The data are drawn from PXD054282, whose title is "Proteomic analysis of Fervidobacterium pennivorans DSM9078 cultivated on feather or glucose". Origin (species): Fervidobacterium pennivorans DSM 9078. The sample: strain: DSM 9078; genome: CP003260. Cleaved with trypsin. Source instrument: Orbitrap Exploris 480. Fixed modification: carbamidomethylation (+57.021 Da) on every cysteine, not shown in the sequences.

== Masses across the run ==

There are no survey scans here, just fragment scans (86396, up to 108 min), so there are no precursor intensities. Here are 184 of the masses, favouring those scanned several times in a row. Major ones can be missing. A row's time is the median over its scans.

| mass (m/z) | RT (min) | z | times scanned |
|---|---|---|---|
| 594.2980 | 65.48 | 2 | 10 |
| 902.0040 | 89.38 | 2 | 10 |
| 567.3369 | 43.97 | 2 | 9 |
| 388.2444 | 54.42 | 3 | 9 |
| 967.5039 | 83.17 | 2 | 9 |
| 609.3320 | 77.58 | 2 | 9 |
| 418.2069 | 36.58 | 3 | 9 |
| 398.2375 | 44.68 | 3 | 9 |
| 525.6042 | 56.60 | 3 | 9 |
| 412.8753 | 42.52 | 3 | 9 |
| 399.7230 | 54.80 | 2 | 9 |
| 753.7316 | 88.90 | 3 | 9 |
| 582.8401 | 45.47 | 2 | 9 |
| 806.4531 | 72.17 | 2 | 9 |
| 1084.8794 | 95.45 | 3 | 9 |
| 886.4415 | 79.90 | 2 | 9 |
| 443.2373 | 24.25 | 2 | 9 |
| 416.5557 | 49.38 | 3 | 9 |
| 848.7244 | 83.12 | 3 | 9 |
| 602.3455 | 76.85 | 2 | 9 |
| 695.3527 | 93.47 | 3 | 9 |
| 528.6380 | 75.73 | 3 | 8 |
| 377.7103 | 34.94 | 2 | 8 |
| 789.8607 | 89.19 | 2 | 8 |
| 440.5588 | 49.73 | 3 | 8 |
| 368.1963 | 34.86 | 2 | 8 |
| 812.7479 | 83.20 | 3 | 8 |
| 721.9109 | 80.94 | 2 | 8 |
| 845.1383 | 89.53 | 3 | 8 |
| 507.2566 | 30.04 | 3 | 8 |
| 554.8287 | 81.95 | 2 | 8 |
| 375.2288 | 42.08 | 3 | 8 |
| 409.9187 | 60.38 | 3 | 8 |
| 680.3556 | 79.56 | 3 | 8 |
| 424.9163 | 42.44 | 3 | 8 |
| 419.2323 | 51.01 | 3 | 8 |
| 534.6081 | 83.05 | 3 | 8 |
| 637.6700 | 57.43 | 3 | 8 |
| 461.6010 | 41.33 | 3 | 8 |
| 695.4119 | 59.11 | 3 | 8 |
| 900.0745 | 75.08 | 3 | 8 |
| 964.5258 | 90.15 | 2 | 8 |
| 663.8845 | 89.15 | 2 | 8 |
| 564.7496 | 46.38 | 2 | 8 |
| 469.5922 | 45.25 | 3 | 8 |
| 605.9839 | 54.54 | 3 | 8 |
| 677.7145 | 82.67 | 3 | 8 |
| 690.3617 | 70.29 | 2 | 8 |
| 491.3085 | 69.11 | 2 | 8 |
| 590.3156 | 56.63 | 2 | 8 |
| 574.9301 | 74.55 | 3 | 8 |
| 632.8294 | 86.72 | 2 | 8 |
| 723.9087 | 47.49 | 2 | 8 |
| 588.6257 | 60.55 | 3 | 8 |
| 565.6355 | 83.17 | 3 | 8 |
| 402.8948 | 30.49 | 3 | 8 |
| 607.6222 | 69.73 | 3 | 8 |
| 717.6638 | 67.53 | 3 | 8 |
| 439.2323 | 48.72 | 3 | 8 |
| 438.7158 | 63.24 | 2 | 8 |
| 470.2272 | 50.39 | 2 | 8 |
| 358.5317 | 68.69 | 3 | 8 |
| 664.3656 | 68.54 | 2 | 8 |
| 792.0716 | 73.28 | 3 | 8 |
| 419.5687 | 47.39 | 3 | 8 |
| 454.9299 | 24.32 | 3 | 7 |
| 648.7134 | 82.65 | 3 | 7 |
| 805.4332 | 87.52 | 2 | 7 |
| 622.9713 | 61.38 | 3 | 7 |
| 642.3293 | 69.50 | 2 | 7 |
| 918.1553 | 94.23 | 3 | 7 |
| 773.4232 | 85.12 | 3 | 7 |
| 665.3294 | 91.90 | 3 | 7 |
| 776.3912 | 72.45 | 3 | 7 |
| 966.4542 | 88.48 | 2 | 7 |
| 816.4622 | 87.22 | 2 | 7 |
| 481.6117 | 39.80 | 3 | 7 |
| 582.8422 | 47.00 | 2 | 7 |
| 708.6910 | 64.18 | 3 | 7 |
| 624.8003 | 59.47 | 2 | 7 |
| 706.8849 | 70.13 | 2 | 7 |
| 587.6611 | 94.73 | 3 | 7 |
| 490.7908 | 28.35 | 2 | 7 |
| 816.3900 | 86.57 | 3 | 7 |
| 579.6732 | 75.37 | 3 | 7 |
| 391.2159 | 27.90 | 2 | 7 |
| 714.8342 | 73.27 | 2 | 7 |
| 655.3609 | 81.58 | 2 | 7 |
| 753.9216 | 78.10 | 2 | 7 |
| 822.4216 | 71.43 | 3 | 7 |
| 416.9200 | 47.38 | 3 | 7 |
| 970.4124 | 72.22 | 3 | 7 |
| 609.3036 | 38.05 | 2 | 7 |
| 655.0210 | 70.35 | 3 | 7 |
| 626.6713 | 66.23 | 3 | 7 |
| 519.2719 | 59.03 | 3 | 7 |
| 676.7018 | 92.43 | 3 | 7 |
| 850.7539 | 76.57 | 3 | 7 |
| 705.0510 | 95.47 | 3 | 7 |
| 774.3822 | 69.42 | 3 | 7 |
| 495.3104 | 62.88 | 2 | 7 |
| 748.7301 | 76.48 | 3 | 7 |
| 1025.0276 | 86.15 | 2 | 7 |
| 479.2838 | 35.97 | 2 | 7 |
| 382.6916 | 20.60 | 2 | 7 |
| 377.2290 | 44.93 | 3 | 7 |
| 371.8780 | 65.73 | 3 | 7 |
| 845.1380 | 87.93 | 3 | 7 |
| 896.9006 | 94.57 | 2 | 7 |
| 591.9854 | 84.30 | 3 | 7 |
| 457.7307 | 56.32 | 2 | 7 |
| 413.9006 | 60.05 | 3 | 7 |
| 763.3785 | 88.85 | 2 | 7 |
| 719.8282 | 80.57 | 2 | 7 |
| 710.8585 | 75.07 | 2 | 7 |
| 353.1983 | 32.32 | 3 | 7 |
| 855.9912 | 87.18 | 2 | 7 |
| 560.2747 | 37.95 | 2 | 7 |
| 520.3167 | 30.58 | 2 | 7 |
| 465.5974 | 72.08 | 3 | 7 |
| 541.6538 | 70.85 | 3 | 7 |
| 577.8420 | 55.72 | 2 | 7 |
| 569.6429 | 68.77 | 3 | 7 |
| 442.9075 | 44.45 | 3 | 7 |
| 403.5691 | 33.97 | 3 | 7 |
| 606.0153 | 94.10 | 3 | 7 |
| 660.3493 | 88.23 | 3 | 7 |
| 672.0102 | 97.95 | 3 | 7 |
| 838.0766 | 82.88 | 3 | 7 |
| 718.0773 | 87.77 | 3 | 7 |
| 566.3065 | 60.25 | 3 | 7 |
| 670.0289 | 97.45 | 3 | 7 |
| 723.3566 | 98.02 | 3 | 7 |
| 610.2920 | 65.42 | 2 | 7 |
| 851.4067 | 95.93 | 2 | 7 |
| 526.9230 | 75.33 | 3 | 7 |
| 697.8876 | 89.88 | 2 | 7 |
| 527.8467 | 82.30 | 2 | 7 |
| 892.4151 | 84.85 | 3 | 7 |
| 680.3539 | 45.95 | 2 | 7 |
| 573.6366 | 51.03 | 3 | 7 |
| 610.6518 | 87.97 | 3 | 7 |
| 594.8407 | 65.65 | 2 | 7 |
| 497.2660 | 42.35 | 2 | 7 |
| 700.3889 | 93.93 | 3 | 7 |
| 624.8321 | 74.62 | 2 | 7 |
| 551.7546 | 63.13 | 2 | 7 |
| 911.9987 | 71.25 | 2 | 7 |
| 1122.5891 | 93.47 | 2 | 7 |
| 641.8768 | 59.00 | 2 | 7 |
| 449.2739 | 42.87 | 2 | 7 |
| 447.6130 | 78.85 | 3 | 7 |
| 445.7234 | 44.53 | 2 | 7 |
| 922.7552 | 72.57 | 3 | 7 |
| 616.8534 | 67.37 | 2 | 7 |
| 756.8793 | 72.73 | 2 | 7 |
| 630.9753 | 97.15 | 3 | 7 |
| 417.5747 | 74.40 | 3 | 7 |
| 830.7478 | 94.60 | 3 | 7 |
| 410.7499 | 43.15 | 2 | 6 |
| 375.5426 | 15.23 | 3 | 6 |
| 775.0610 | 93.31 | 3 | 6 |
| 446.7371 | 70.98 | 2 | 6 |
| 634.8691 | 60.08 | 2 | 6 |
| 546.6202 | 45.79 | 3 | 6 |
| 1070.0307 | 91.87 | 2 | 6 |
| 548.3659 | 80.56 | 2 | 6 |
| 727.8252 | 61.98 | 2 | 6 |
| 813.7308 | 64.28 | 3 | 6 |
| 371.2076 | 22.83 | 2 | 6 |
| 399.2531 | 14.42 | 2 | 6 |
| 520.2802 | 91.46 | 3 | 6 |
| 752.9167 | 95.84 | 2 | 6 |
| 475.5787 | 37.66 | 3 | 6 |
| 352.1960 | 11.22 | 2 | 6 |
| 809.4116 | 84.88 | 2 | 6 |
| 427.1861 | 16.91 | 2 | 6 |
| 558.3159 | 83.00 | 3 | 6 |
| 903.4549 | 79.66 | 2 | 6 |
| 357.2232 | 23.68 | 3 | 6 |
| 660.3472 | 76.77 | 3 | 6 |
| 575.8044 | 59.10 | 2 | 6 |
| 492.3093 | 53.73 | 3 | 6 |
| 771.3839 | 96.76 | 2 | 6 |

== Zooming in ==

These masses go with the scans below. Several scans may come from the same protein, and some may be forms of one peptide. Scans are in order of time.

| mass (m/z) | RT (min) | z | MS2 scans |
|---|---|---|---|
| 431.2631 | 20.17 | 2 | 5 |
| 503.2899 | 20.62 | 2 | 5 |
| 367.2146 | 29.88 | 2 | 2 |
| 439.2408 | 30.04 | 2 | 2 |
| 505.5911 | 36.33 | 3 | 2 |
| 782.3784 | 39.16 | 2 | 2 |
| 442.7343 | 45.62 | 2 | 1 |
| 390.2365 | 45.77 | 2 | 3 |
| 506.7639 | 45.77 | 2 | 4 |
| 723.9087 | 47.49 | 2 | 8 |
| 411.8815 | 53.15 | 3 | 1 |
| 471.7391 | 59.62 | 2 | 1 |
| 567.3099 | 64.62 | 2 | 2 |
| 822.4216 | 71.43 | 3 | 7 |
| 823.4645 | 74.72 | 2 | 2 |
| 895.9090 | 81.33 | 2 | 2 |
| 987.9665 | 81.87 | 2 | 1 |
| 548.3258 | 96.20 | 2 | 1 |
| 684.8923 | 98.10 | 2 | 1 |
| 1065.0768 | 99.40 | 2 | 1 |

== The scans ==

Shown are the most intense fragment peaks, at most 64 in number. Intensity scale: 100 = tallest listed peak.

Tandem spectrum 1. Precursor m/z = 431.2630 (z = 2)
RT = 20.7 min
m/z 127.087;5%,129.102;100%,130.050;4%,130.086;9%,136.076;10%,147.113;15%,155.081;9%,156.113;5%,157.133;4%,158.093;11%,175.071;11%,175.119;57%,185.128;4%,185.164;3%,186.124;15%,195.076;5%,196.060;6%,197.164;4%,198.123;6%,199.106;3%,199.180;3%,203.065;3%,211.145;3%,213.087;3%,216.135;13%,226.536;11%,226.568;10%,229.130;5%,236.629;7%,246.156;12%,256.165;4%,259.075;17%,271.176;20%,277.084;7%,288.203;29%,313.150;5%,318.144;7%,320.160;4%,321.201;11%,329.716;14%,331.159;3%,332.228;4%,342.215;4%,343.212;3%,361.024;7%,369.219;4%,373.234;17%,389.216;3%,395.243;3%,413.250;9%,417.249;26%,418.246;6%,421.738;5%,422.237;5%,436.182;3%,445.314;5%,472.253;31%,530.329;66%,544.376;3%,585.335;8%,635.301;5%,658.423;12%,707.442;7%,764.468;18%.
Proposed sequence: PGYVIGKK
Confidence: strong
Competing matches: none close
Explained peaks: 147.113: y1; 332.228: y3; 445.314: y4; 544.376: y5; 707.442: y6; 764.468: y7; 155.081: b2; 318.144: b3; 129.102: y1-H2O; 130.086: y1-NH3; 127.087: a2; 136.076: immonium Y

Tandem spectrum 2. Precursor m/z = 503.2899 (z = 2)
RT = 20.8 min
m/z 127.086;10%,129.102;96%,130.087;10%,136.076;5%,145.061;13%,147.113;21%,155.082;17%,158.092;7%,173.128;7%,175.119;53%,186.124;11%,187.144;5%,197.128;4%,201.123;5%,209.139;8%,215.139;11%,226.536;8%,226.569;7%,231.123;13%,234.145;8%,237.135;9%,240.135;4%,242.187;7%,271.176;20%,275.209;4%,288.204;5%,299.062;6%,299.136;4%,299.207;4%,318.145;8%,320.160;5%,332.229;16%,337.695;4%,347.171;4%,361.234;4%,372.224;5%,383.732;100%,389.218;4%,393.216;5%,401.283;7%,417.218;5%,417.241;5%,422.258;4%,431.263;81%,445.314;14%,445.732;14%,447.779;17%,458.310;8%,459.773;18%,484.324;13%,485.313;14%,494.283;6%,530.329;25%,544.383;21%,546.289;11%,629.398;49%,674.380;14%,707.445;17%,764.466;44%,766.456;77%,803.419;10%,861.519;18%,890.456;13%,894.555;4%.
Against scan 1, the neutral mass is about 144.05 Da heavier. The peaks in common include that scan's y1, y3, y4, y5, y6 and y7. Moved by the same mass: that scan's b2 to 299.136 (b4 here).
Proposed sequence: SGPGYVIGKK
Confidence: very strong
Competing matches: none close
Explained peaks: 147.113: y1; 275.209: y2; 332.229: y3; 445.314: y4; 544.383: y5; 707.445: y6; 764.466: y7; 861.519: y8; 431.263: y8++; 459.773: y9++; 145.061: b2; 299.136: b4; 129.102: y1-H2O; 130.087: y1-NH3; 494.283: prec-H2O++; 299.207: internal IGK; 318.145: internal PGY; 320.160: internal GYV; 136.076: immonium Y

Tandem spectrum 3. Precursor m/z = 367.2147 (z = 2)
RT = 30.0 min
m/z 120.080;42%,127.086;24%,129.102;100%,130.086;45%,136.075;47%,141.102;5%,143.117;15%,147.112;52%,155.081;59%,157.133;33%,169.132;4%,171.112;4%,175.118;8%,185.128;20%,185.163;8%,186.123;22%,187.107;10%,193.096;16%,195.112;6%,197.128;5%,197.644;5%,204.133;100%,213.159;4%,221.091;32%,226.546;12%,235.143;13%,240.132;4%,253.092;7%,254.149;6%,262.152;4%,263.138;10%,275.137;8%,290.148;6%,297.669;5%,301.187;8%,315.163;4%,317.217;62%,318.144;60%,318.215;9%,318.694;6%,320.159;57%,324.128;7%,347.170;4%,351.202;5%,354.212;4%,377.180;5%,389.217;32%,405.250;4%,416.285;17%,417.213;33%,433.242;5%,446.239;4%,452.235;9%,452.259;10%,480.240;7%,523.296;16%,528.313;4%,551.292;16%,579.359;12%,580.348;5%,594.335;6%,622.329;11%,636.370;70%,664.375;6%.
Relative to scan 1, this peptide measures about 128.10 Da lighter. The peaks in common include scan 1's b2, b3 and y1. Shifted by that mass: scan 1's y3 to 204.133 (y2 here), y4 to 317.217 (y3 here), y5 to 416.285 (y4 here), y7 to 636.370 (y6 here).
Proposed sequence: PGYVIGK
Confidence: very strong
Competing matches: none close
Explained peaks: 147.112: y1; 204.133: y2; 317.217: y3; 416.285: y4; 636.370: y6; 155.081: b2; 318.144: b3; 417.213: b4; 129.102: y1-H2O; 130.086: y1-NH3; 186.123: y2-H2O; 187.107: y2-NH3; 127.086: a2; 290.148: a3; 389.217: a4; 143.117: internal IG-CO; 171.112: internal IG; 185.163: internal VI-CO; 193.096: internal GY-CO; 213.159: internal VI; 221.091: internal GY; 235.143: internal YV-CO; 263.138: internal YV; 320.159: internal GYV; 433.242: internal GYVI; 136.075: immonium Y

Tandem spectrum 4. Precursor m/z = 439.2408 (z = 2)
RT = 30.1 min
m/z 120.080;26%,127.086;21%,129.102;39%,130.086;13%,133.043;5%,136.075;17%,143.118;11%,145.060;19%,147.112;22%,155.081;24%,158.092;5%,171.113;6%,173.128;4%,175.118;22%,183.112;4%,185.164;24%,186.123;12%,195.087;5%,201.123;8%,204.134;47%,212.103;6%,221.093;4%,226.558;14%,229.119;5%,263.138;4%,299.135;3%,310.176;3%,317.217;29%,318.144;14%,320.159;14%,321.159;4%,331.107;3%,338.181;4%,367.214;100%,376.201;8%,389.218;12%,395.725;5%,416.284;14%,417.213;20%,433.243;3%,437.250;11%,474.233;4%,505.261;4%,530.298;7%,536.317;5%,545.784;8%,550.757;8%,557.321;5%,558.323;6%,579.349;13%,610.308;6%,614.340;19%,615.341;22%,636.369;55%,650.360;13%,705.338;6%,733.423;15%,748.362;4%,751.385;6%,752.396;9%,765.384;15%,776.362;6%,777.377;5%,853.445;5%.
Compared with scan 2, the neutral mass is about 128.10 Da lighter. The peaks in common include that scan's b2, b4 and y1. Moved by the same mass: that scan's y3 to 204.134 (y2 here), y4 to 317.217 (y3 here), y5 to 416.284 (y4 here), y6 to 579.349 (y5 here), y7 to 636.369 (y6 here).
Proposed sequence: SGPGYVIGK
Confidence: very strong
Competing matches: none close
Explained peaks: 147.112: y1; 204.134: y2; 317.217: y3; 416.284: y4; 579.349: y5; 636.369: y6; 733.423: y7; 367.214: y7++; 395.725: y8++; 145.060: b2; 299.135: b4; 129.102: y1-H2O; 130.086: y1-NH3; 186.123: y2-H2O; 310.176: y6-NH3++; 127.086: internal GP-CO; 143.118: internal IG-CO; 155.081: internal GP; 171.113: internal IG; 212.103: internal GPG; 221.093: internal GY; 263.138: internal YV; 318.144: internal PGY; 320.159: internal GYV; 417.213: internal PGYV; 433.243: internal GYVI; 530.298: internal PGYVI; 136.075: immonium Y
Probably co-isolated: LDNVVYR (2+, m/z 439.74): 175.118: y1; 229.119: b2; 338.181: y2; 437.250: y3; 536.317: y4; 650.360: y5; 765.384: y6

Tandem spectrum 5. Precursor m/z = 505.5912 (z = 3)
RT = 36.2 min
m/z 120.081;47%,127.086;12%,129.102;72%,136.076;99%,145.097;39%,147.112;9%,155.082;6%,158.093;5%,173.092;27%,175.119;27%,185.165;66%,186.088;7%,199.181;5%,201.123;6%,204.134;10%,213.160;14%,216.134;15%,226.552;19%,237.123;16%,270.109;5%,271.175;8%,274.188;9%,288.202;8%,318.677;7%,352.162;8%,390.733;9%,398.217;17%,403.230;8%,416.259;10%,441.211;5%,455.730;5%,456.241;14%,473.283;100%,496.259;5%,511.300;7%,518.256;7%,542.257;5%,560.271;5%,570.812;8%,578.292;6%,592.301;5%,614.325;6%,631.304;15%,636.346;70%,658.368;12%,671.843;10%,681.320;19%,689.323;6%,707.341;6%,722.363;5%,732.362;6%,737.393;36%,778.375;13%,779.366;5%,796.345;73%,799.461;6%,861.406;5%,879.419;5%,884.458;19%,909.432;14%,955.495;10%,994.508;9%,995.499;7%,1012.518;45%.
Proposed sequence: ATDSKGAFTYGQLR
Confidence: very strong
Competing matches: none close
Explained peaks: 175.119: y1; 288.202: y2; 416.259: y3; 473.283: y4; 636.346: y5; 318.677: y5++; 737.393: y6; 884.458: y7; 955.495: y8; 1012.518: y9; 570.812: y10++; 614.325: y11++; 671.843: y12++; 722.363: y13++; 173.092: b2; 560.271: b6; 631.304: b7; 778.375: b8; 879.419: b9; 158.093: y1-NH3; 271.175: y2-NH3; 994.508: y9-H2O; 995.499: y9-NH3; 155.082: b2-H2O; 270.109: b3-H2O; 542.257: b6-H2O; 861.406: b9-H2O; 145.097: a2; 186.088: internal GQ; 216.134: internal SK; 120.081: immonium F; 136.076: immonium Y
Probably co-isolated: VIDYDEVR (2+, m/z 504.75): 213.160: b2; 274.188: y2; 403.230: y3; 518.256: y4; 681.320: y5; 796.345: y6; 909.432: y7

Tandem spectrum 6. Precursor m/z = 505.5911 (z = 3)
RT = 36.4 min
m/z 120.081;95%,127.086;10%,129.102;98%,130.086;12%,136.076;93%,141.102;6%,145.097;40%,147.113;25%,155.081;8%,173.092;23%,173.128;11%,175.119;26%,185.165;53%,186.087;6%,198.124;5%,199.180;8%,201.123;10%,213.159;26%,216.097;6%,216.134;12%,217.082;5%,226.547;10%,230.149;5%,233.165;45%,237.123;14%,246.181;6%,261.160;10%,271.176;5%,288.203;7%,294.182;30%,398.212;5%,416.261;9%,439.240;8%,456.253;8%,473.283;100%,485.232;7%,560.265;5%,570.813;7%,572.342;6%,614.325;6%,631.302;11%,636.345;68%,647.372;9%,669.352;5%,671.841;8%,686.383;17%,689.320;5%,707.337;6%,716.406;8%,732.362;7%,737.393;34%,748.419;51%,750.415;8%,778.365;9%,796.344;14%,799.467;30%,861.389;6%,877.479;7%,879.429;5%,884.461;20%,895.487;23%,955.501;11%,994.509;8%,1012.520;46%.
The same precursor as scan 5 and at about the same time. Shared peaks include scan 5's y5, y6, y7, y8, y9, y10++, y11++ and y12++.
Proposed sequence: ATDSKGAFTYGQLR
Confidence: very strong
Competing matches: none close
Explained peaks: 175.119: y1; 288.203: y2; 416.261: y3; 473.283: y4; 636.345: y5; 737.393: y6; 884.461: y7; 955.501: y8; 1012.520: y9; 570.813: y10++; 614.325: y11++; 671.841: y12++; 173.092: b2; 560.265: b6; 631.302: b7; 778.365: b8; 271.176: y2-NH3; 456.253: y4-NH3; 994.509: y9-H2O; 155.081: b2-H2O; 485.232: b5-H2O; 145.097: a2; 186.087: internal GQ; 198.124: internal SK-H2O; 216.134: internal SK; 217.082: internal TD; 120.081: immonium F; 136.076: immonium Y

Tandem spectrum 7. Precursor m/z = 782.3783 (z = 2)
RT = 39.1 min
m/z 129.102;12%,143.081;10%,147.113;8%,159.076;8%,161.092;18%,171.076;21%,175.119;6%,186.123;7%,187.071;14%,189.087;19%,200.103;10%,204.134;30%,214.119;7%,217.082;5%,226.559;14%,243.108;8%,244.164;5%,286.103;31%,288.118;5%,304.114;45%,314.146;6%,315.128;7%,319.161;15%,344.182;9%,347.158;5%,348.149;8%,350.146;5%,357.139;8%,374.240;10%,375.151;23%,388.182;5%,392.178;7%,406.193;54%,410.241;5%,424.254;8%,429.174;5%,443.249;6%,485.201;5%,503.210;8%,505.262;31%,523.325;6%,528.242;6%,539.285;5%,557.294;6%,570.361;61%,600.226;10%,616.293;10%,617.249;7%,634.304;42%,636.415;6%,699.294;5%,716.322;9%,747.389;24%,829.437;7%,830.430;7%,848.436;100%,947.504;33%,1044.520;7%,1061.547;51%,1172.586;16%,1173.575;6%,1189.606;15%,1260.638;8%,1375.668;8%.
Proposed sequence: STDAQNVTIEVSDGK
Confidence: very strong
Competing matches: none close
Explained peaks: 147.113: y1; 204.134: y2; 319.161: y3; 406.193: y4; 505.262: y5; 634.304: y6; 747.389: y7; 848.436: y8; 947.504: y9; 1061.547: y10; 1189.606: y11; 1260.638: y12; 1375.668: y13; 189.087: b2; 304.114: b3; 375.151: b4; 503.210: b5; 617.249: b6; 716.322: b7; 129.102: y1-H2O; 186.123: y2-H2O; 388.182: y4-H2O; 616.293: y6-H2O; 830.430: y8-H2O; 1044.520: y10-NH3; 1172.586: y11-NH3; 171.076: b2-H2O; 286.103: b3-H2O; 357.139: b4-H2O; 485.201: b5-H2O; 600.226: b6-NH3; 699.294: b7-NH3; 161.092: a2; 347.158: a4; 159.076: internal DA-CO; 187.071: internal DA; 200.103: internal AQ; 214.119: internal NV; 217.082: internal TD; 243.108: internal QN; 288.118: internal TDA; 314.146: internal AQN; 315.128: internal DAQ; 344.182: internal TIE; 429.174: internal DAQN; 443.249: internal VTIE

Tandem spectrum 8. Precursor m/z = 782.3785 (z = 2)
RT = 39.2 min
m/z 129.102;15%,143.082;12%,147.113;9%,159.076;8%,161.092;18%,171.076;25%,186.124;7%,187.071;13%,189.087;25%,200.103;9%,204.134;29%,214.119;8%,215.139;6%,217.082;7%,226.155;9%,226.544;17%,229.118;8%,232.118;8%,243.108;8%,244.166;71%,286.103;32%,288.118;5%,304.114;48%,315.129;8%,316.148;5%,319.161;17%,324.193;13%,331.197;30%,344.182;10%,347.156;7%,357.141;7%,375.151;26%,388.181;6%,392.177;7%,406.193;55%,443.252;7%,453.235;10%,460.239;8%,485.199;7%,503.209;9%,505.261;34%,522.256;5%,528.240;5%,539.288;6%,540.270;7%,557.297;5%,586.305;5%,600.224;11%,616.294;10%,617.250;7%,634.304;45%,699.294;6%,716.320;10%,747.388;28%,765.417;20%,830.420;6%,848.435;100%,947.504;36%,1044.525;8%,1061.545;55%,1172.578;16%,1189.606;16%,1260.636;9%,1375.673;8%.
The same precursor as scan 7 and at about the same time. Recurring here: that scan's y6, y7, y8, y9, y10, y11, y12 and y13.
Proposed sequence: STDAQNVTIEVSDGK
Confidence: very strong
Competing matches: none close
Explained peaks: 147.113: y1; 204.134: y2; 319.161: y3; 406.193: y4; 505.261: y5; 634.304: y6; 747.388: y7; 848.435: y8; 947.504: y9; 1061.545: y10; 1189.606: y11; 1260.636: y12; 1375.673: y13; 189.087: b2; 304.114: b3; 375.151: b4; 503.209: b5; 617.250: b6; 716.320: b7; 129.102: y1-H2O; 186.124: y2-H2O; 388.181: y4-H2O; 616.294: y6-H2O; 830.420: y8-H2O; 1044.525: y10-NH3; 1172.578: y11-NH3; 586.305: y11-H2O++; 171.076: b2-H2O; 286.103: b3-H2O; 357.141: b4-H2O; 485.199: b5-H2O; 600.224: b6-NH3; 699.294: b7-NH3; 161.092: a2; 347.156: a4; 159.076: internal DA-CO; 187.071: internal DA; 200.103: internal AQ; 214.119: internal NV; 215.139: internal TI; 217.082: internal TD; 229.118: internal EV; 243.108: internal QN; 288.118: internal TDA; 315.129: internal DAQ; 316.148: internal EVS; 344.182: internal TIE; 443.252: internal VTIE

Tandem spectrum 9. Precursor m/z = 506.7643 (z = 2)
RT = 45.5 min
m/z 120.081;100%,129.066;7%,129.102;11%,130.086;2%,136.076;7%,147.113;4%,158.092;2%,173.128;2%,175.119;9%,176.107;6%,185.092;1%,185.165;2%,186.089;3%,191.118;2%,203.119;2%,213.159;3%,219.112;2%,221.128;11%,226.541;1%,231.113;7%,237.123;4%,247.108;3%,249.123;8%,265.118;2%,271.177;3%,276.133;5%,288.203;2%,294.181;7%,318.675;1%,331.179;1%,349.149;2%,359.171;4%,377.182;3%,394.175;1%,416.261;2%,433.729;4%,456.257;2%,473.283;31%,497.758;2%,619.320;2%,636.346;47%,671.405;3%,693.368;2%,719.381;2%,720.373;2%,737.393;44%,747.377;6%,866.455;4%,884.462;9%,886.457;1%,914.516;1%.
Relative to scan 6, this peptide measures about 502.24 Da lighter. The peaks in common include that scan's y1, y2, y3, y4, y5, y6 and y7. Shifted by that mass: that scan's b7 to 129.066 (b2 here), b8 to 276.133 (b3 here).
Proposed sequence: GAFTYGQLR
Confidence: very strong
Competing matches: none close
Explained peaks: 175.119: y1; 288.203: y2; 416.261: y3; 473.283: y4; 636.346: y5; 318.675: y5++; 737.393: y6; 884.462: y7; 129.066: b2; 276.133: b3; 377.182: b4; 158.092: y1-NH3; 271.177: y2-NH3; 456.257: y4-NH3; 619.320: y5-NH3; 719.381: y6-H2O; 720.373: y6-NH3; 866.455: y7-H2O; 433.729: y7-H2O++; 359.171: b4-H2O; 497.758: prec-H2O++; 186.089: internal GQ; 191.118: internal AF-CO; 219.112: internal AF; 221.128: internal FT-CO; 231.113: internal FT-H2O; 237.123: internal TY-CO; 247.108: internal TY-H2O; 249.123: internal FT; 265.118: internal TY; 349.149: internal YGQ; 120.081: immonium F; 136.076: immonium Y

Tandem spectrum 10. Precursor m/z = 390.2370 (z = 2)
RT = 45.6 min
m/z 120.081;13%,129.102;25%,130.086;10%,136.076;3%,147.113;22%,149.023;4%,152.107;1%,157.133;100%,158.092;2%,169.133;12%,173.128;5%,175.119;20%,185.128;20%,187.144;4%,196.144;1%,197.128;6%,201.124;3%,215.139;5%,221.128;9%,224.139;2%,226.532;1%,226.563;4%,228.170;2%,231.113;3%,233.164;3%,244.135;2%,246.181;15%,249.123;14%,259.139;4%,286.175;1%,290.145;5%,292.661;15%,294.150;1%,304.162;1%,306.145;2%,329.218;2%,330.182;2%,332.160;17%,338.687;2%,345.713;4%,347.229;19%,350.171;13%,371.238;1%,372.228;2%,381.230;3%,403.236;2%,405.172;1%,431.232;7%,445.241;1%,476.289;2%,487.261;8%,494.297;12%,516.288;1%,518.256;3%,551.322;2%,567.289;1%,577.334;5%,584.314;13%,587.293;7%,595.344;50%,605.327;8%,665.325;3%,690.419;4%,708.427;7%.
Proposed sequence: ALTFTVK
Confidence: very strong
Competing matches: none close
Explained peaks: 147.113: y1; 246.181: y2; 347.229: y3; 494.297: y4; 595.344: y5; 708.427: y6; 185.128: b2; 286.175: b3; 129.102: y1-H2O; 130.086: y1-NH3; 228.170: y2-H2O; 329.218: y3-H2O; 476.289: y4-H2O; 577.334: y5-H2O; 690.419: y6-H2O; 345.713: y6-H2O++; 157.133: a2; 381.230: prec-H2O++; 173.128: internal TV-CO; 187.144: internal LT-CO; 197.128: internal LT-H2O; 201.124: internal TV; 215.139: internal LT; 221.128: internal TF-CO; 231.113: internal TF-H2O; 249.123: internal TF; 332.160: internal TFT-H2O; 350.171: internal TFT; 120.081: immonium F

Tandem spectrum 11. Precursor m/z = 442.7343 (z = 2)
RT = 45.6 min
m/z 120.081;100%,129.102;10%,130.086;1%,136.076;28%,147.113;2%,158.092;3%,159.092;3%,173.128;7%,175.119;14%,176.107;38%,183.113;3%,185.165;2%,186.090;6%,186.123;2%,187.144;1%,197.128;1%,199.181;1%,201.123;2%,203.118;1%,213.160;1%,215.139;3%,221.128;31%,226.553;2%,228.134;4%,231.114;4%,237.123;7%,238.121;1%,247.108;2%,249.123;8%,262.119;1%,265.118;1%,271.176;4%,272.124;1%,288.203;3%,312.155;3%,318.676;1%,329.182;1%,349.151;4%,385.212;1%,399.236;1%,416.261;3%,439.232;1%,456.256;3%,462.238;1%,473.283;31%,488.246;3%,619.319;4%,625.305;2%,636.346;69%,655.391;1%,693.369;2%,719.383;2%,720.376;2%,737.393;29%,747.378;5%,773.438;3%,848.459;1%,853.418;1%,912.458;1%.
Compared with scan 9, the neutral mass is about 128.06 Da lighter. The peaks in common include that scan's y1, y2, y3, y4, y5, y5++ and y6. Moved by the same mass: scan 9's b4 to 249.123 (b2 here).
Proposed sequence: FTYGQLR
Confidence: very strong
Competing matches: none close
Explained peaks: 175.119: y1; 288.203: y2; 416.261: y3; 473.283: y4; 636.346: y5; 318.676: y5++; 737.393: y6; 249.123: b2; 158.092: y1-NH3; 271.176: y2-NH3; 399.236: y3-NH3; 456.256: y4-NH3; 619.319: y5-NH3; 719.383: y6-H2O; 231.114: b2-H2O; 221.128: a2; 237.123: internal TY-CO; 247.108: internal TY-H2O; 265.118: internal TY; 349.151: internal YGQ; 120.081: immonium F; 136.076: immonium Y

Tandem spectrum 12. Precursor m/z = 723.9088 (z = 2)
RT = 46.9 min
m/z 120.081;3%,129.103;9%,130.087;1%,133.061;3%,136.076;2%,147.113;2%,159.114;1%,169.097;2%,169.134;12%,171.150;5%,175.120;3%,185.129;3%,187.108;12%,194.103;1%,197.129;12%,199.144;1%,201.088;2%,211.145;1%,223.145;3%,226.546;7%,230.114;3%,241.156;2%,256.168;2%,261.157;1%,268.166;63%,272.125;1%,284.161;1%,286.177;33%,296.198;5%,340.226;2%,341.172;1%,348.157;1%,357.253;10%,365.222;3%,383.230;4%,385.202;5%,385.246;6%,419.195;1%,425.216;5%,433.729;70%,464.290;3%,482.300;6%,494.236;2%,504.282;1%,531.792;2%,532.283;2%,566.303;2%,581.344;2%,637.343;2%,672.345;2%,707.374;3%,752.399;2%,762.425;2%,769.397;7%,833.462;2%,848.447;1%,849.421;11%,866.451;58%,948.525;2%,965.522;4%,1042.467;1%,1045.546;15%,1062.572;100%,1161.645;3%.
Proposed sequence: VSVVPVPPTNRAPN
Confidence: very strong
Competing matches: none close
Explained peaks: 133.061: y1; 230.114: y2; 672.345: y6; 769.397: y7; 385.202: y7++; 866.451: y8; 433.729: y8++; 965.522: y9; 1062.572: y10; 531.792: y10++; 1161.645: y11; 187.108: b2; 286.177: b3; 385.246: b4; 482.300: b5; 848.447: y8-H2O; 849.421: y8-NH3; 425.216: y8-NH3++; 1045.546: y10-NH3; 169.097: b2-H2O; 268.166: b3-H2O; 464.290: b5-H2O; 159.114: a2; 357.253: a4; 169.134: internal VP-CO; 171.150: internal VV-CO; 197.129: internal VP; 199.144: internal VV; 296.198: internal VVP; 383.230: internal SVVP; 566.303: internal PPTNR; 637.343: internal PPTNRA

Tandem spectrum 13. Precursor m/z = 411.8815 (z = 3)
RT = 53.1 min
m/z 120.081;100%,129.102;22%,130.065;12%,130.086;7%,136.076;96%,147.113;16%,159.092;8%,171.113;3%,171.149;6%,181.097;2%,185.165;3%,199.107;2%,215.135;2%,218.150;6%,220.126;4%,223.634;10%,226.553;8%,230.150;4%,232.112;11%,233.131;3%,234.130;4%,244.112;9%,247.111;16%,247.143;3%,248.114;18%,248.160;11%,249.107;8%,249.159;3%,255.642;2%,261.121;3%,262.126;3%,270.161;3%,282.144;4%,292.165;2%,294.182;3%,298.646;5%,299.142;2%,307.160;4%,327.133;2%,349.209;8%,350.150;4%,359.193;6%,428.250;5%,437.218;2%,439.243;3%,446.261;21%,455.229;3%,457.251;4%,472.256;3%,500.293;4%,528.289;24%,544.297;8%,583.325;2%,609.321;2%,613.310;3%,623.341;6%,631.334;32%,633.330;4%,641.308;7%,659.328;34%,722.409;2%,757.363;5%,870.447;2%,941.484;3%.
Proposed sequence: KYYWFPTTK
Confidence: very strong
Competing matches: none close
Explained peaks: 147.113: y1; 248.160: y2; 349.209: y3; 446.261: y4; 223.634: y4++; 292.165: b2; 455.229: b3; 641.308: b4; 129.102: y1-H2O; 130.086: y1-NH3; 230.150: y2-H2O; 428.250: y4-H2O; 437.218: b3-H2O; 613.310: a4; 171.113: internal PT-CO; 181.097: internal PT-H2O; 199.107: internal PT; 327.133: internal YY; 350.150: internal YW; 120.081: immonium F; 136.076: immonium Y; 159.092: immonium W

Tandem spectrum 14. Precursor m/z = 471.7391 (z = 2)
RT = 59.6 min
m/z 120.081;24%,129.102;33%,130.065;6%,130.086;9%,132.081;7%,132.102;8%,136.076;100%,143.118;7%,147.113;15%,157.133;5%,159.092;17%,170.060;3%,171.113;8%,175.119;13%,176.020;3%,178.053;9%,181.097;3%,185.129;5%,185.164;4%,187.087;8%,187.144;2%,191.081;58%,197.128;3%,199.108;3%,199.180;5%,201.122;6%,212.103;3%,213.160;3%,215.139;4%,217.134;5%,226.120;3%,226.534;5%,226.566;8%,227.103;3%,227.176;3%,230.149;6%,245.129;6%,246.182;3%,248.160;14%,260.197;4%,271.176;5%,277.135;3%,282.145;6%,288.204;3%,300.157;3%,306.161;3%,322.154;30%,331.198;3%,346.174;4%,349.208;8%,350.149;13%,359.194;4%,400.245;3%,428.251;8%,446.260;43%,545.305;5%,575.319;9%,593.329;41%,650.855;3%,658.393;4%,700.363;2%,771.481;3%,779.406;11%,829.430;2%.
Relative to scan 13, this peptide measures about 291.16 Da lighter. Recurring here: scan 13's y1, y2, y3 and y4. Shifted by that mass: that scan's b4 to 350.149 (b2 here).
Proposed sequence: YWFPTTK
Confidence: very strong
Competing matches: none close
Explained peaks: 147.113: y1; 248.160: y2; 349.208: y3; 446.260: y4; 593.329: y5; 779.406: y6; 350.149: b2; 129.102: y1-H2O; 130.086: y1-NH3; 230.149: y2-H2O; 331.198: y3-H2O; 428.251: y4-H2O; 575.319: y5-H2O; 322.154: a2; 171.113: internal PT-CO; 181.097: internal PT-H2O; 199.108: internal PT; 217.134: internal FP-CO; 245.129: internal FP; 282.145: internal PTT-H2O; 300.157: internal PTT; 346.174: internal FPT; 120.081: immonium F; 136.076: immonium Y; 159.092: immonium W

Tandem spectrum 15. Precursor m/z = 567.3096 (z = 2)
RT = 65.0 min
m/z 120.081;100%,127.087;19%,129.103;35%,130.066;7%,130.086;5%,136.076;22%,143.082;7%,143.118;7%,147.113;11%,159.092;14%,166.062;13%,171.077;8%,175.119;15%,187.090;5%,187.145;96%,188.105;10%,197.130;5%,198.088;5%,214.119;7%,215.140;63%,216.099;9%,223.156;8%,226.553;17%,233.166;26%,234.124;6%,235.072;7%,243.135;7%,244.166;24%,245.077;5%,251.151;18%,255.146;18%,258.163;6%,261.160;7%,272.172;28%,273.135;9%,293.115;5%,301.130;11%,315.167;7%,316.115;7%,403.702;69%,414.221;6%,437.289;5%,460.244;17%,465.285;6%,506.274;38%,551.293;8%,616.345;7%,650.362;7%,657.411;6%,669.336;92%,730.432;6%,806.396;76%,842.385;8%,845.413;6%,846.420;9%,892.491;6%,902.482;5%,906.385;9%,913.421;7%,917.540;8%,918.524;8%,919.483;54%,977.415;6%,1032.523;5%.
Proposed sequence: unknown

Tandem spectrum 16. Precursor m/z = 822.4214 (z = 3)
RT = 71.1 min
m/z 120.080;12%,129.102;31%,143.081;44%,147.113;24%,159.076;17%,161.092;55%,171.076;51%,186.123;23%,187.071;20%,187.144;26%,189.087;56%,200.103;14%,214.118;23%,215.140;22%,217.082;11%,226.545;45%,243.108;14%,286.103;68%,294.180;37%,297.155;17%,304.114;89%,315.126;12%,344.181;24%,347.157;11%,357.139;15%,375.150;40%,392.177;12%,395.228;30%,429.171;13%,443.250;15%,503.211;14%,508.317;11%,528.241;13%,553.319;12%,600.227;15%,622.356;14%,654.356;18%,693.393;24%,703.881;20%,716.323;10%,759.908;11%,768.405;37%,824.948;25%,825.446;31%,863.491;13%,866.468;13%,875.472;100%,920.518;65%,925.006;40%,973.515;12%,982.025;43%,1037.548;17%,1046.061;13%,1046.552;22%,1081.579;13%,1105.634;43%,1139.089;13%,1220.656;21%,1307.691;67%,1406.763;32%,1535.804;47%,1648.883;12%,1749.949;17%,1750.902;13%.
Relative to scan 8, this peptide measures about 901.50 Da heavier. Recurring here: scan 8's b2, b3, b4, b5, b7 and y1. Shifted by that mass: scan 8's y2 to 1105.634 (y11 here), y3 to 1220.656 (y12 here), y4 to 1307.691 (y13 here), y5 to 1406.763 (y14 here), y6 to 1535.804 (y15 here).
Proposed sequence: STDAQNVTIEVSDGKGGIANLTFK
Confidence: very strong
Competing matches: none close
Explained peaks: 147.113: y1; 294.180: y2; 395.228: y3; 508.317: y4; 622.356: y5; 693.393: y6; 863.491: y8; 920.518: y9; 1105.634: y11; 553.319: y11++; 1220.656: y12; 1307.691: y13; 654.356: y13++; 1406.763: y14; 703.881: y14++; 1535.804: y15; 768.405: y15++; 1648.883: y16; 824.948: y16++; 1749.949: y17; 875.472: y17++; 925.006: y18++; 982.025: y19++; 1046.061: y20++; 1081.579: y21++; 1139.089: y22++; 189.087: b2; 304.114: b3; 375.150: b4; 503.211: b5; 716.323: b7; 129.102: y1-H2O; 866.468: y17-H2O++; 973.515: y19-NH3++; 1037.548: y20-NH3++; 171.076: b2-H2O; 286.103: b3-H2O; 357.139: b4-H2O; 600.227: b6-NH3; 161.092: a2; 347.157: a4; 159.076: internal DA-CO; 186.123: internal GK; 187.071: internal DA; 187.144: internal TI-CO; 200.103: internal AQ; 214.118: internal NV; 215.140: internal TI; 217.082: internal TD; 243.108: internal QN; 344.181: internal TIE; 429.171: internal DAQN; 443.250: internal VTIE; 120.080: immonium F; 825.446: y16++ 13C

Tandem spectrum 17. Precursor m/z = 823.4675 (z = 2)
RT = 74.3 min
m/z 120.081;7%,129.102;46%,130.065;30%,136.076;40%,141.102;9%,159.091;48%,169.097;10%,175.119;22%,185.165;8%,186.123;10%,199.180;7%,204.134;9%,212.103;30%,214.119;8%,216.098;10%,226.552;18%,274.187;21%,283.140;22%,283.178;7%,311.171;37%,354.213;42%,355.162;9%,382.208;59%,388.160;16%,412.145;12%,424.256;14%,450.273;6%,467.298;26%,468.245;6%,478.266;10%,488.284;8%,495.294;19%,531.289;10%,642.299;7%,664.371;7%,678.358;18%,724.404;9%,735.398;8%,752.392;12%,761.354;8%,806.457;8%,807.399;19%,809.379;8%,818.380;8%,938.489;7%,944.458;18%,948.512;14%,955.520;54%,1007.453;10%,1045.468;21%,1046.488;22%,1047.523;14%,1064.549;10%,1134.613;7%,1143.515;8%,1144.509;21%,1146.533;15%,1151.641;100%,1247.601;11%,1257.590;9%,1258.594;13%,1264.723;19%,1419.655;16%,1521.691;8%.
Proposed sequence: APNVLPVPEQIANVGK
Confidence: strong
Competing matches: none close
Explained peaks: 204.134: y2; 488.284: y5; 955.520: y9; 478.266: y9++; 1151.641: y11; 1264.723: y12; 169.097: b2; 283.140: b3; 382.208: b4; 495.294: b5; 129.102: y1-H2O; 186.123: y2-H2O; 938.489: y9-NH3; 1134.613: y11-NH3; 141.102: a2; 354.213: a4; 467.298: a5; 311.171: internal PNV; 355.162: internal PEQ; 424.256: internal PNVL; 468.245: internal PEQI

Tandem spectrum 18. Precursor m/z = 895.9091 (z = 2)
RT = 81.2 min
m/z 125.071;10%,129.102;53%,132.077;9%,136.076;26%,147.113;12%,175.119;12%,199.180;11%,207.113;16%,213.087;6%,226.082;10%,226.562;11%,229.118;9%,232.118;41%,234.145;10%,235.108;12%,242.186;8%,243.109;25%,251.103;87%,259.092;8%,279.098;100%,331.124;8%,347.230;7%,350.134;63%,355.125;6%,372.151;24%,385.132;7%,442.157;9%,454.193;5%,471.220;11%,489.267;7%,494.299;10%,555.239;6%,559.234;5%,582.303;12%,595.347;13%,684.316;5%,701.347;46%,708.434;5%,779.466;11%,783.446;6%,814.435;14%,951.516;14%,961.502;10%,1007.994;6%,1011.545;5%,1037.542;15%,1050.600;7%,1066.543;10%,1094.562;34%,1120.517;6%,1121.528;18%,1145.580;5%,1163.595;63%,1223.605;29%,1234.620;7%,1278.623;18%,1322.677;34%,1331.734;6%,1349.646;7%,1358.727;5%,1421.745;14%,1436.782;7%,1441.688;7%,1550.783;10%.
Relative to scan 10, the neutral mass is about 1011.34 Da heavier. Shared peaks include that scan's y1, y3, y4, y5 and y6.
Proposed sequence: DYAYDPDGDALTFTVK
Confidence: very strong
Competing matches: none close
Explained peaks: 147.113: y1; 347.230: y3; 494.299: y4; 595.347: y5; 708.434: y6; 779.466: y7; 951.516: y9; 1066.543: y10; 1163.595: y11; 582.303: y11++; 1278.623: y12; 1441.688: y13; 279.098: b2; 350.134: b3; 129.102: y1-H2O; 1145.580: y11-H2O; 251.103: a2; 207.113: internal YA-CO; 213.087: internal DP; 235.108: internal YA; 136.076: immonium Y

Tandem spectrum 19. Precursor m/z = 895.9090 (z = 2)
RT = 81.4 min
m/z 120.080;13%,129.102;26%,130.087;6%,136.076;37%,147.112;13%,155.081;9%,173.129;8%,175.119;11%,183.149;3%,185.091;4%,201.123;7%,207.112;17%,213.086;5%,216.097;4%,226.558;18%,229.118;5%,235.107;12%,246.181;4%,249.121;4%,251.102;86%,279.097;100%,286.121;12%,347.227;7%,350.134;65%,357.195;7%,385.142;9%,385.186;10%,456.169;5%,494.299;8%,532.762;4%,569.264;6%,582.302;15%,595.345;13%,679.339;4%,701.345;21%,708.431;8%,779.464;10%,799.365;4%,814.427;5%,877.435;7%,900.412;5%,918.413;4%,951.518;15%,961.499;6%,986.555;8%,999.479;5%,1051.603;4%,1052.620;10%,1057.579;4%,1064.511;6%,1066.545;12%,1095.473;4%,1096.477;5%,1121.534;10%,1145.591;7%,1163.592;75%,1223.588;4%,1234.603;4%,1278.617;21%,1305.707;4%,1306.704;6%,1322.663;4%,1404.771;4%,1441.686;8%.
Same precursor as scan 18 and at about the same time. Shared peaks include scan 18's y6, y7, y9, y10, y11, y11++, y12 and y13.
Proposed sequence: DYAYDPDGDALTFTVK
Confidence: very strong
Competing matches: none close
Explained peaks: 147.112: y1; 246.181: y2; 347.227: y3; 494.299: y4; 595.345: y5; 708.431: y6; 779.464: y7; 951.518: y9; 1066.545: y10; 1163.592: y11; 582.302: y11++; 1278.617: y12; 1441.686: y13; 279.097: b2; 350.134: b3; 129.102: y1-H2O; 130.087: y1-NH3; 1145.591: y11-H2O; 251.102: a2; 173.129: internal TV-CO; 185.091: internal DP-CO; 201.123: internal TV; 207.112: internal YA-CO; 213.086: internal DP; 235.107: internal YA; 249.121: internal TF; 456.169: internal PDGDA; 120.080: immonium F; 136.076: immonium Y

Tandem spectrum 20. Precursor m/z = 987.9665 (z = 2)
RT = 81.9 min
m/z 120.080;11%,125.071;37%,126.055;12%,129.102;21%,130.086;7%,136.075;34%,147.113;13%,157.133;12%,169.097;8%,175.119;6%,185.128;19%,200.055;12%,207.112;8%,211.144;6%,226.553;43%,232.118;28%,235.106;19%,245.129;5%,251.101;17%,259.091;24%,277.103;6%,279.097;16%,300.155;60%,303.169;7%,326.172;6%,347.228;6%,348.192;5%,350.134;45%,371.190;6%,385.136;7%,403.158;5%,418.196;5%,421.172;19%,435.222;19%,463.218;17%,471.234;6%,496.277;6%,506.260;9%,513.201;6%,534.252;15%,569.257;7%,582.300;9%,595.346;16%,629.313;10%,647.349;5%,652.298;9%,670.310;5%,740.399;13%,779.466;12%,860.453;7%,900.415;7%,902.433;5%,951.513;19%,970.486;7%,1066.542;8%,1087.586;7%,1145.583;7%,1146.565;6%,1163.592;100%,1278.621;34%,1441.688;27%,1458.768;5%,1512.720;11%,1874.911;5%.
Against scan 18, the neutral mass is about 184.11 Da heavier. Shared peaks include scan 18's y5, y7, y9, y10, y11, y11++, y12 and y13. Moved by the same mass: scan 18's b2 to 463.218 (b4 here), b3 to 534.252 (b5 here).
Proposed sequence: LADYAYDPDGDALTFTVK
Confidence: very strong
Competing matches: none close
Explained peaks: 147.113: y1; 347.228: y3; 595.346: y5; 779.466: y7; 951.513: y9; 1066.542: y10; 1163.592: y11; 582.300: y11++; 1278.621: y12; 1441.688: y13; 1512.720: y14; 185.128: b2; 300.155: b3; 463.218: b4; 534.252: b5; 129.102: y1-H2O; 130.086: y1-NH3; 1145.583: y11-H2O; 1146.565: y11-NH3; 157.133: a2; 435.222: a4; 506.260: a5; 207.112: internal YA-CO; 235.106: internal YA; 251.101: internal DY-CO; 279.097: internal DY; 348.192: internal FTV; 350.134: internal ADY; 385.136: internal DPDG; 421.172: internal ADYA; 513.201: internal DYAY; 569.257: internal PDGDAL; 120.080: immonium F; 136.075: immonium Y

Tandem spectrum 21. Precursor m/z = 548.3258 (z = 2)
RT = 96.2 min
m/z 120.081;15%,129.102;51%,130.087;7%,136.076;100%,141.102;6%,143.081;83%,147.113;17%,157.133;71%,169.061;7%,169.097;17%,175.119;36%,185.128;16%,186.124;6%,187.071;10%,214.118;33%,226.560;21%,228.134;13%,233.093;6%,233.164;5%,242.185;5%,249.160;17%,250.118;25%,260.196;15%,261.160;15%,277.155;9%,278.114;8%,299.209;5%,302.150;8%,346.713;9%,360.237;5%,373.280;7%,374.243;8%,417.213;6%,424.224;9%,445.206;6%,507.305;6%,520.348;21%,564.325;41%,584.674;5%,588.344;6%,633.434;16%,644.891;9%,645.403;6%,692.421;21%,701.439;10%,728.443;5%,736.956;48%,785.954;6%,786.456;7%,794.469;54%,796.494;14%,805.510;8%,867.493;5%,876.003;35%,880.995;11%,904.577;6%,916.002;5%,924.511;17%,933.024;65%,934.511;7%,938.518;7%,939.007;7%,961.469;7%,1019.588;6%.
Proposed sequence: EGLYIFLLK
Confidence: very strong
Competing matches: none close
Explained peaks: 147.113: y1; 260.196: y2; 373.280: y3; 520.348: y4; 633.434: y5; 796.494: y6; 187.071: b2; 129.102: y1-H2O; 130.087: y1-NH3; 242.185: y2-H2O; 169.061: b2-H2O; 445.206: b4-H2O; 374.243: internal IFL; 424.224: internal YIF; 120.081: immonium F; 136.076: immonium Y

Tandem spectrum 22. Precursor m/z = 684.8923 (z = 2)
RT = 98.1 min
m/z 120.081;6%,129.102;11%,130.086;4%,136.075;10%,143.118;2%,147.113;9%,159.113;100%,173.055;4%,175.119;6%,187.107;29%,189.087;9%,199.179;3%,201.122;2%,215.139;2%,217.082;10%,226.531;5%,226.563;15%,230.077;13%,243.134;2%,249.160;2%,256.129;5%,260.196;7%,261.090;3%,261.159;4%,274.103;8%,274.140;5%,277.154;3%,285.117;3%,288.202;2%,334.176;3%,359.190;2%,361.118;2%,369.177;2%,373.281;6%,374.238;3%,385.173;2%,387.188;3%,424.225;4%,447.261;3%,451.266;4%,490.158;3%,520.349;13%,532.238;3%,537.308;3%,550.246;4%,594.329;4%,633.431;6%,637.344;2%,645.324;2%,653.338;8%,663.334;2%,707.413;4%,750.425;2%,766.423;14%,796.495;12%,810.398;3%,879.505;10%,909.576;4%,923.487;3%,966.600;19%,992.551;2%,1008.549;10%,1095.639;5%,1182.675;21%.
Compared with scan 21, this peptide measures about 273.13 Da heavier. The peaks in common include that scan's y1, y2, y3, y4, y5 and y6.
Proposed sequence: SVSEGLYIFLLK
Confidence: very strong
Competing matches: none close
Explained peaks: 147.113: y1; 260.196: y2; 373.281: y3; 520.349: y4; 633.431: y5; 796.495: y6; 909.576: y7; 966.600: y8; 1095.639: y9; 1182.675: y10; 187.107: b2; 274.140: b3; 129.102: y1-H2O; 130.086: y1-NH3; 256.129: b3-H2O; 385.173: b4-H2O; 159.113: a2; 189.087: internal SE-CO; 217.082: internal SE; 249.160: internal LY-CO; 261.159: internal IF; 274.103: internal SEG; 277.154: internal LY; 334.176: internal GLY; 387.188: internal SEGL; 424.225: internal YIF; 447.261: internal GLYI; 537.308: internal LYIF; 120.081: immonium F; 136.075: immonium Y

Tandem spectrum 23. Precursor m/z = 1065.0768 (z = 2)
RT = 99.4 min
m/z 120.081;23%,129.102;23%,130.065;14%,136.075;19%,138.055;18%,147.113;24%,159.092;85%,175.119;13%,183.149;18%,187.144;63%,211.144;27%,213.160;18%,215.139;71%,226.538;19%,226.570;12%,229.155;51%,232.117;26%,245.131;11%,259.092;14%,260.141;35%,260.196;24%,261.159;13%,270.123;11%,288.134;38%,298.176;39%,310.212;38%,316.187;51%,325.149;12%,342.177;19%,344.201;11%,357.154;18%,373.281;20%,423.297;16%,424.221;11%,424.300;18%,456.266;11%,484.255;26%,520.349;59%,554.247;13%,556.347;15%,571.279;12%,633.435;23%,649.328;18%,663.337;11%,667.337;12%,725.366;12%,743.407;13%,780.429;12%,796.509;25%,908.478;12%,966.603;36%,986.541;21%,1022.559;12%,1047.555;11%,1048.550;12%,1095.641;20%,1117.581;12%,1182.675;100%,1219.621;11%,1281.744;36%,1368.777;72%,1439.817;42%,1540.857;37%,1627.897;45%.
Compared with scan 22, the neutral mass is about 760.37 Da heavier. Shared peaks include scan 22's y1, y2, y3, y4, y5, y8, y9 and y10.
Proposed sequence: TLTWSTASVSEGLYIFLLK
Confidence: very strong
Competing matches: none close
Explained peaks: 147.113: y1; 260.196: y2; 373.281: y3; 520.349: y4; 633.435: y5; 966.603: y8; 1095.641: y9; 1182.675: y10; 1281.744: y11; 1368.777: y12; 1439.817: y13; 1540.857: y14; 1627.897: y15; 215.139: b2; 316.187: b3; 129.102: y1-H2O; 298.176: b3-H2O; 484.255: b4-H2O; 187.144: a2; 260.141: internal TW-CO; 261.159: internal IF; 270.123: internal TW-H2O; 288.134: internal TW; 424.221: internal YIF; 120.081: immonium F; 136.075: immonium Y; 159.092: immonium W

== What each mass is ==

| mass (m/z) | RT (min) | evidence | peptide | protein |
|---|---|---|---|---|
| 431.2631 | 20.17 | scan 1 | PGYVIGKK | Uncharacterized protein (H9UD27) |
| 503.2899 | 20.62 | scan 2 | SGPGYVIGKK | Uncharacterized protein (H9UD27) |
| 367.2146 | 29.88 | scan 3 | PGYVIGK | Uncharacterized protein (H9UD27) |
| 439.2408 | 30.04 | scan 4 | SGPGYVIGK | Uncharacterized protein (H9UD27) |
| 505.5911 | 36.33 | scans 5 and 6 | ATDSKGAFTYGQLR | Uncharacterized protein (H9UD27) |
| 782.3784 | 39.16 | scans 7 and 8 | STDAQNVTIEVSDGK | Uncharacterized protein (H9UD27) |
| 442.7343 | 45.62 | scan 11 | FTYGQLR | Uncharacterized protein (H9UD27) |
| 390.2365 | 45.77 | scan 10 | ALTFTVK | Uncharacterized protein (H9UD27) |
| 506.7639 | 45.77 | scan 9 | GAFTYGQLR | Uncharacterized protein (H9UD27) |
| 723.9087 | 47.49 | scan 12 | VSVVPVPPTNRAPN | Uncharacterized protein (H9UD27) |
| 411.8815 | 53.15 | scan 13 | KYYWFPTTK | Uncharacterized protein (H9UD27) |
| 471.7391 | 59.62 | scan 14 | YWFPTTK | Uncharacterized protein (H9UD27) |
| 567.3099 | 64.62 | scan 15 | unlabelled | - |
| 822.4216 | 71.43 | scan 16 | STDAQNVTIEVSDGKGGIANLTFK | Uncharacterized protein (H9UD27) |
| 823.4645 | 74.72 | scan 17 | APNVLPVPEQIANVGK | Uncharacterized protein (H9UD27) |
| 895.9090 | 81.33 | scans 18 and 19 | DYAYDPDGDALTFTVK | Uncharacterized protein (H9UD27) |
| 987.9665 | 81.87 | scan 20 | LADYAYDPDGDALTFTVK | Uncharacterized protein (H9UD27) |
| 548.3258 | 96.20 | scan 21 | EGLYIFLLK | Uncharacterized protein (H9UD27) |
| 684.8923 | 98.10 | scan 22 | SVSEGLYIFLLK | Uncharacterized protein (H9UD27) |
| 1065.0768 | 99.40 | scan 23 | TLTWSTASVSEGLYIFLLK | Uncharacterized protein (H9UD27) |

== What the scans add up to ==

- Scans 1, 2, 3, 4, 5, 6, 7, 8, 9, 10, 11, 12, 13, 14, 16, 17, 18, 19, 20, 21, 22 and 23: 19 peptides of Uncharacterized protein (Ferpe_1343, H9UD27). These scans cover residues 174-233 and 239-298 of its 804 residues.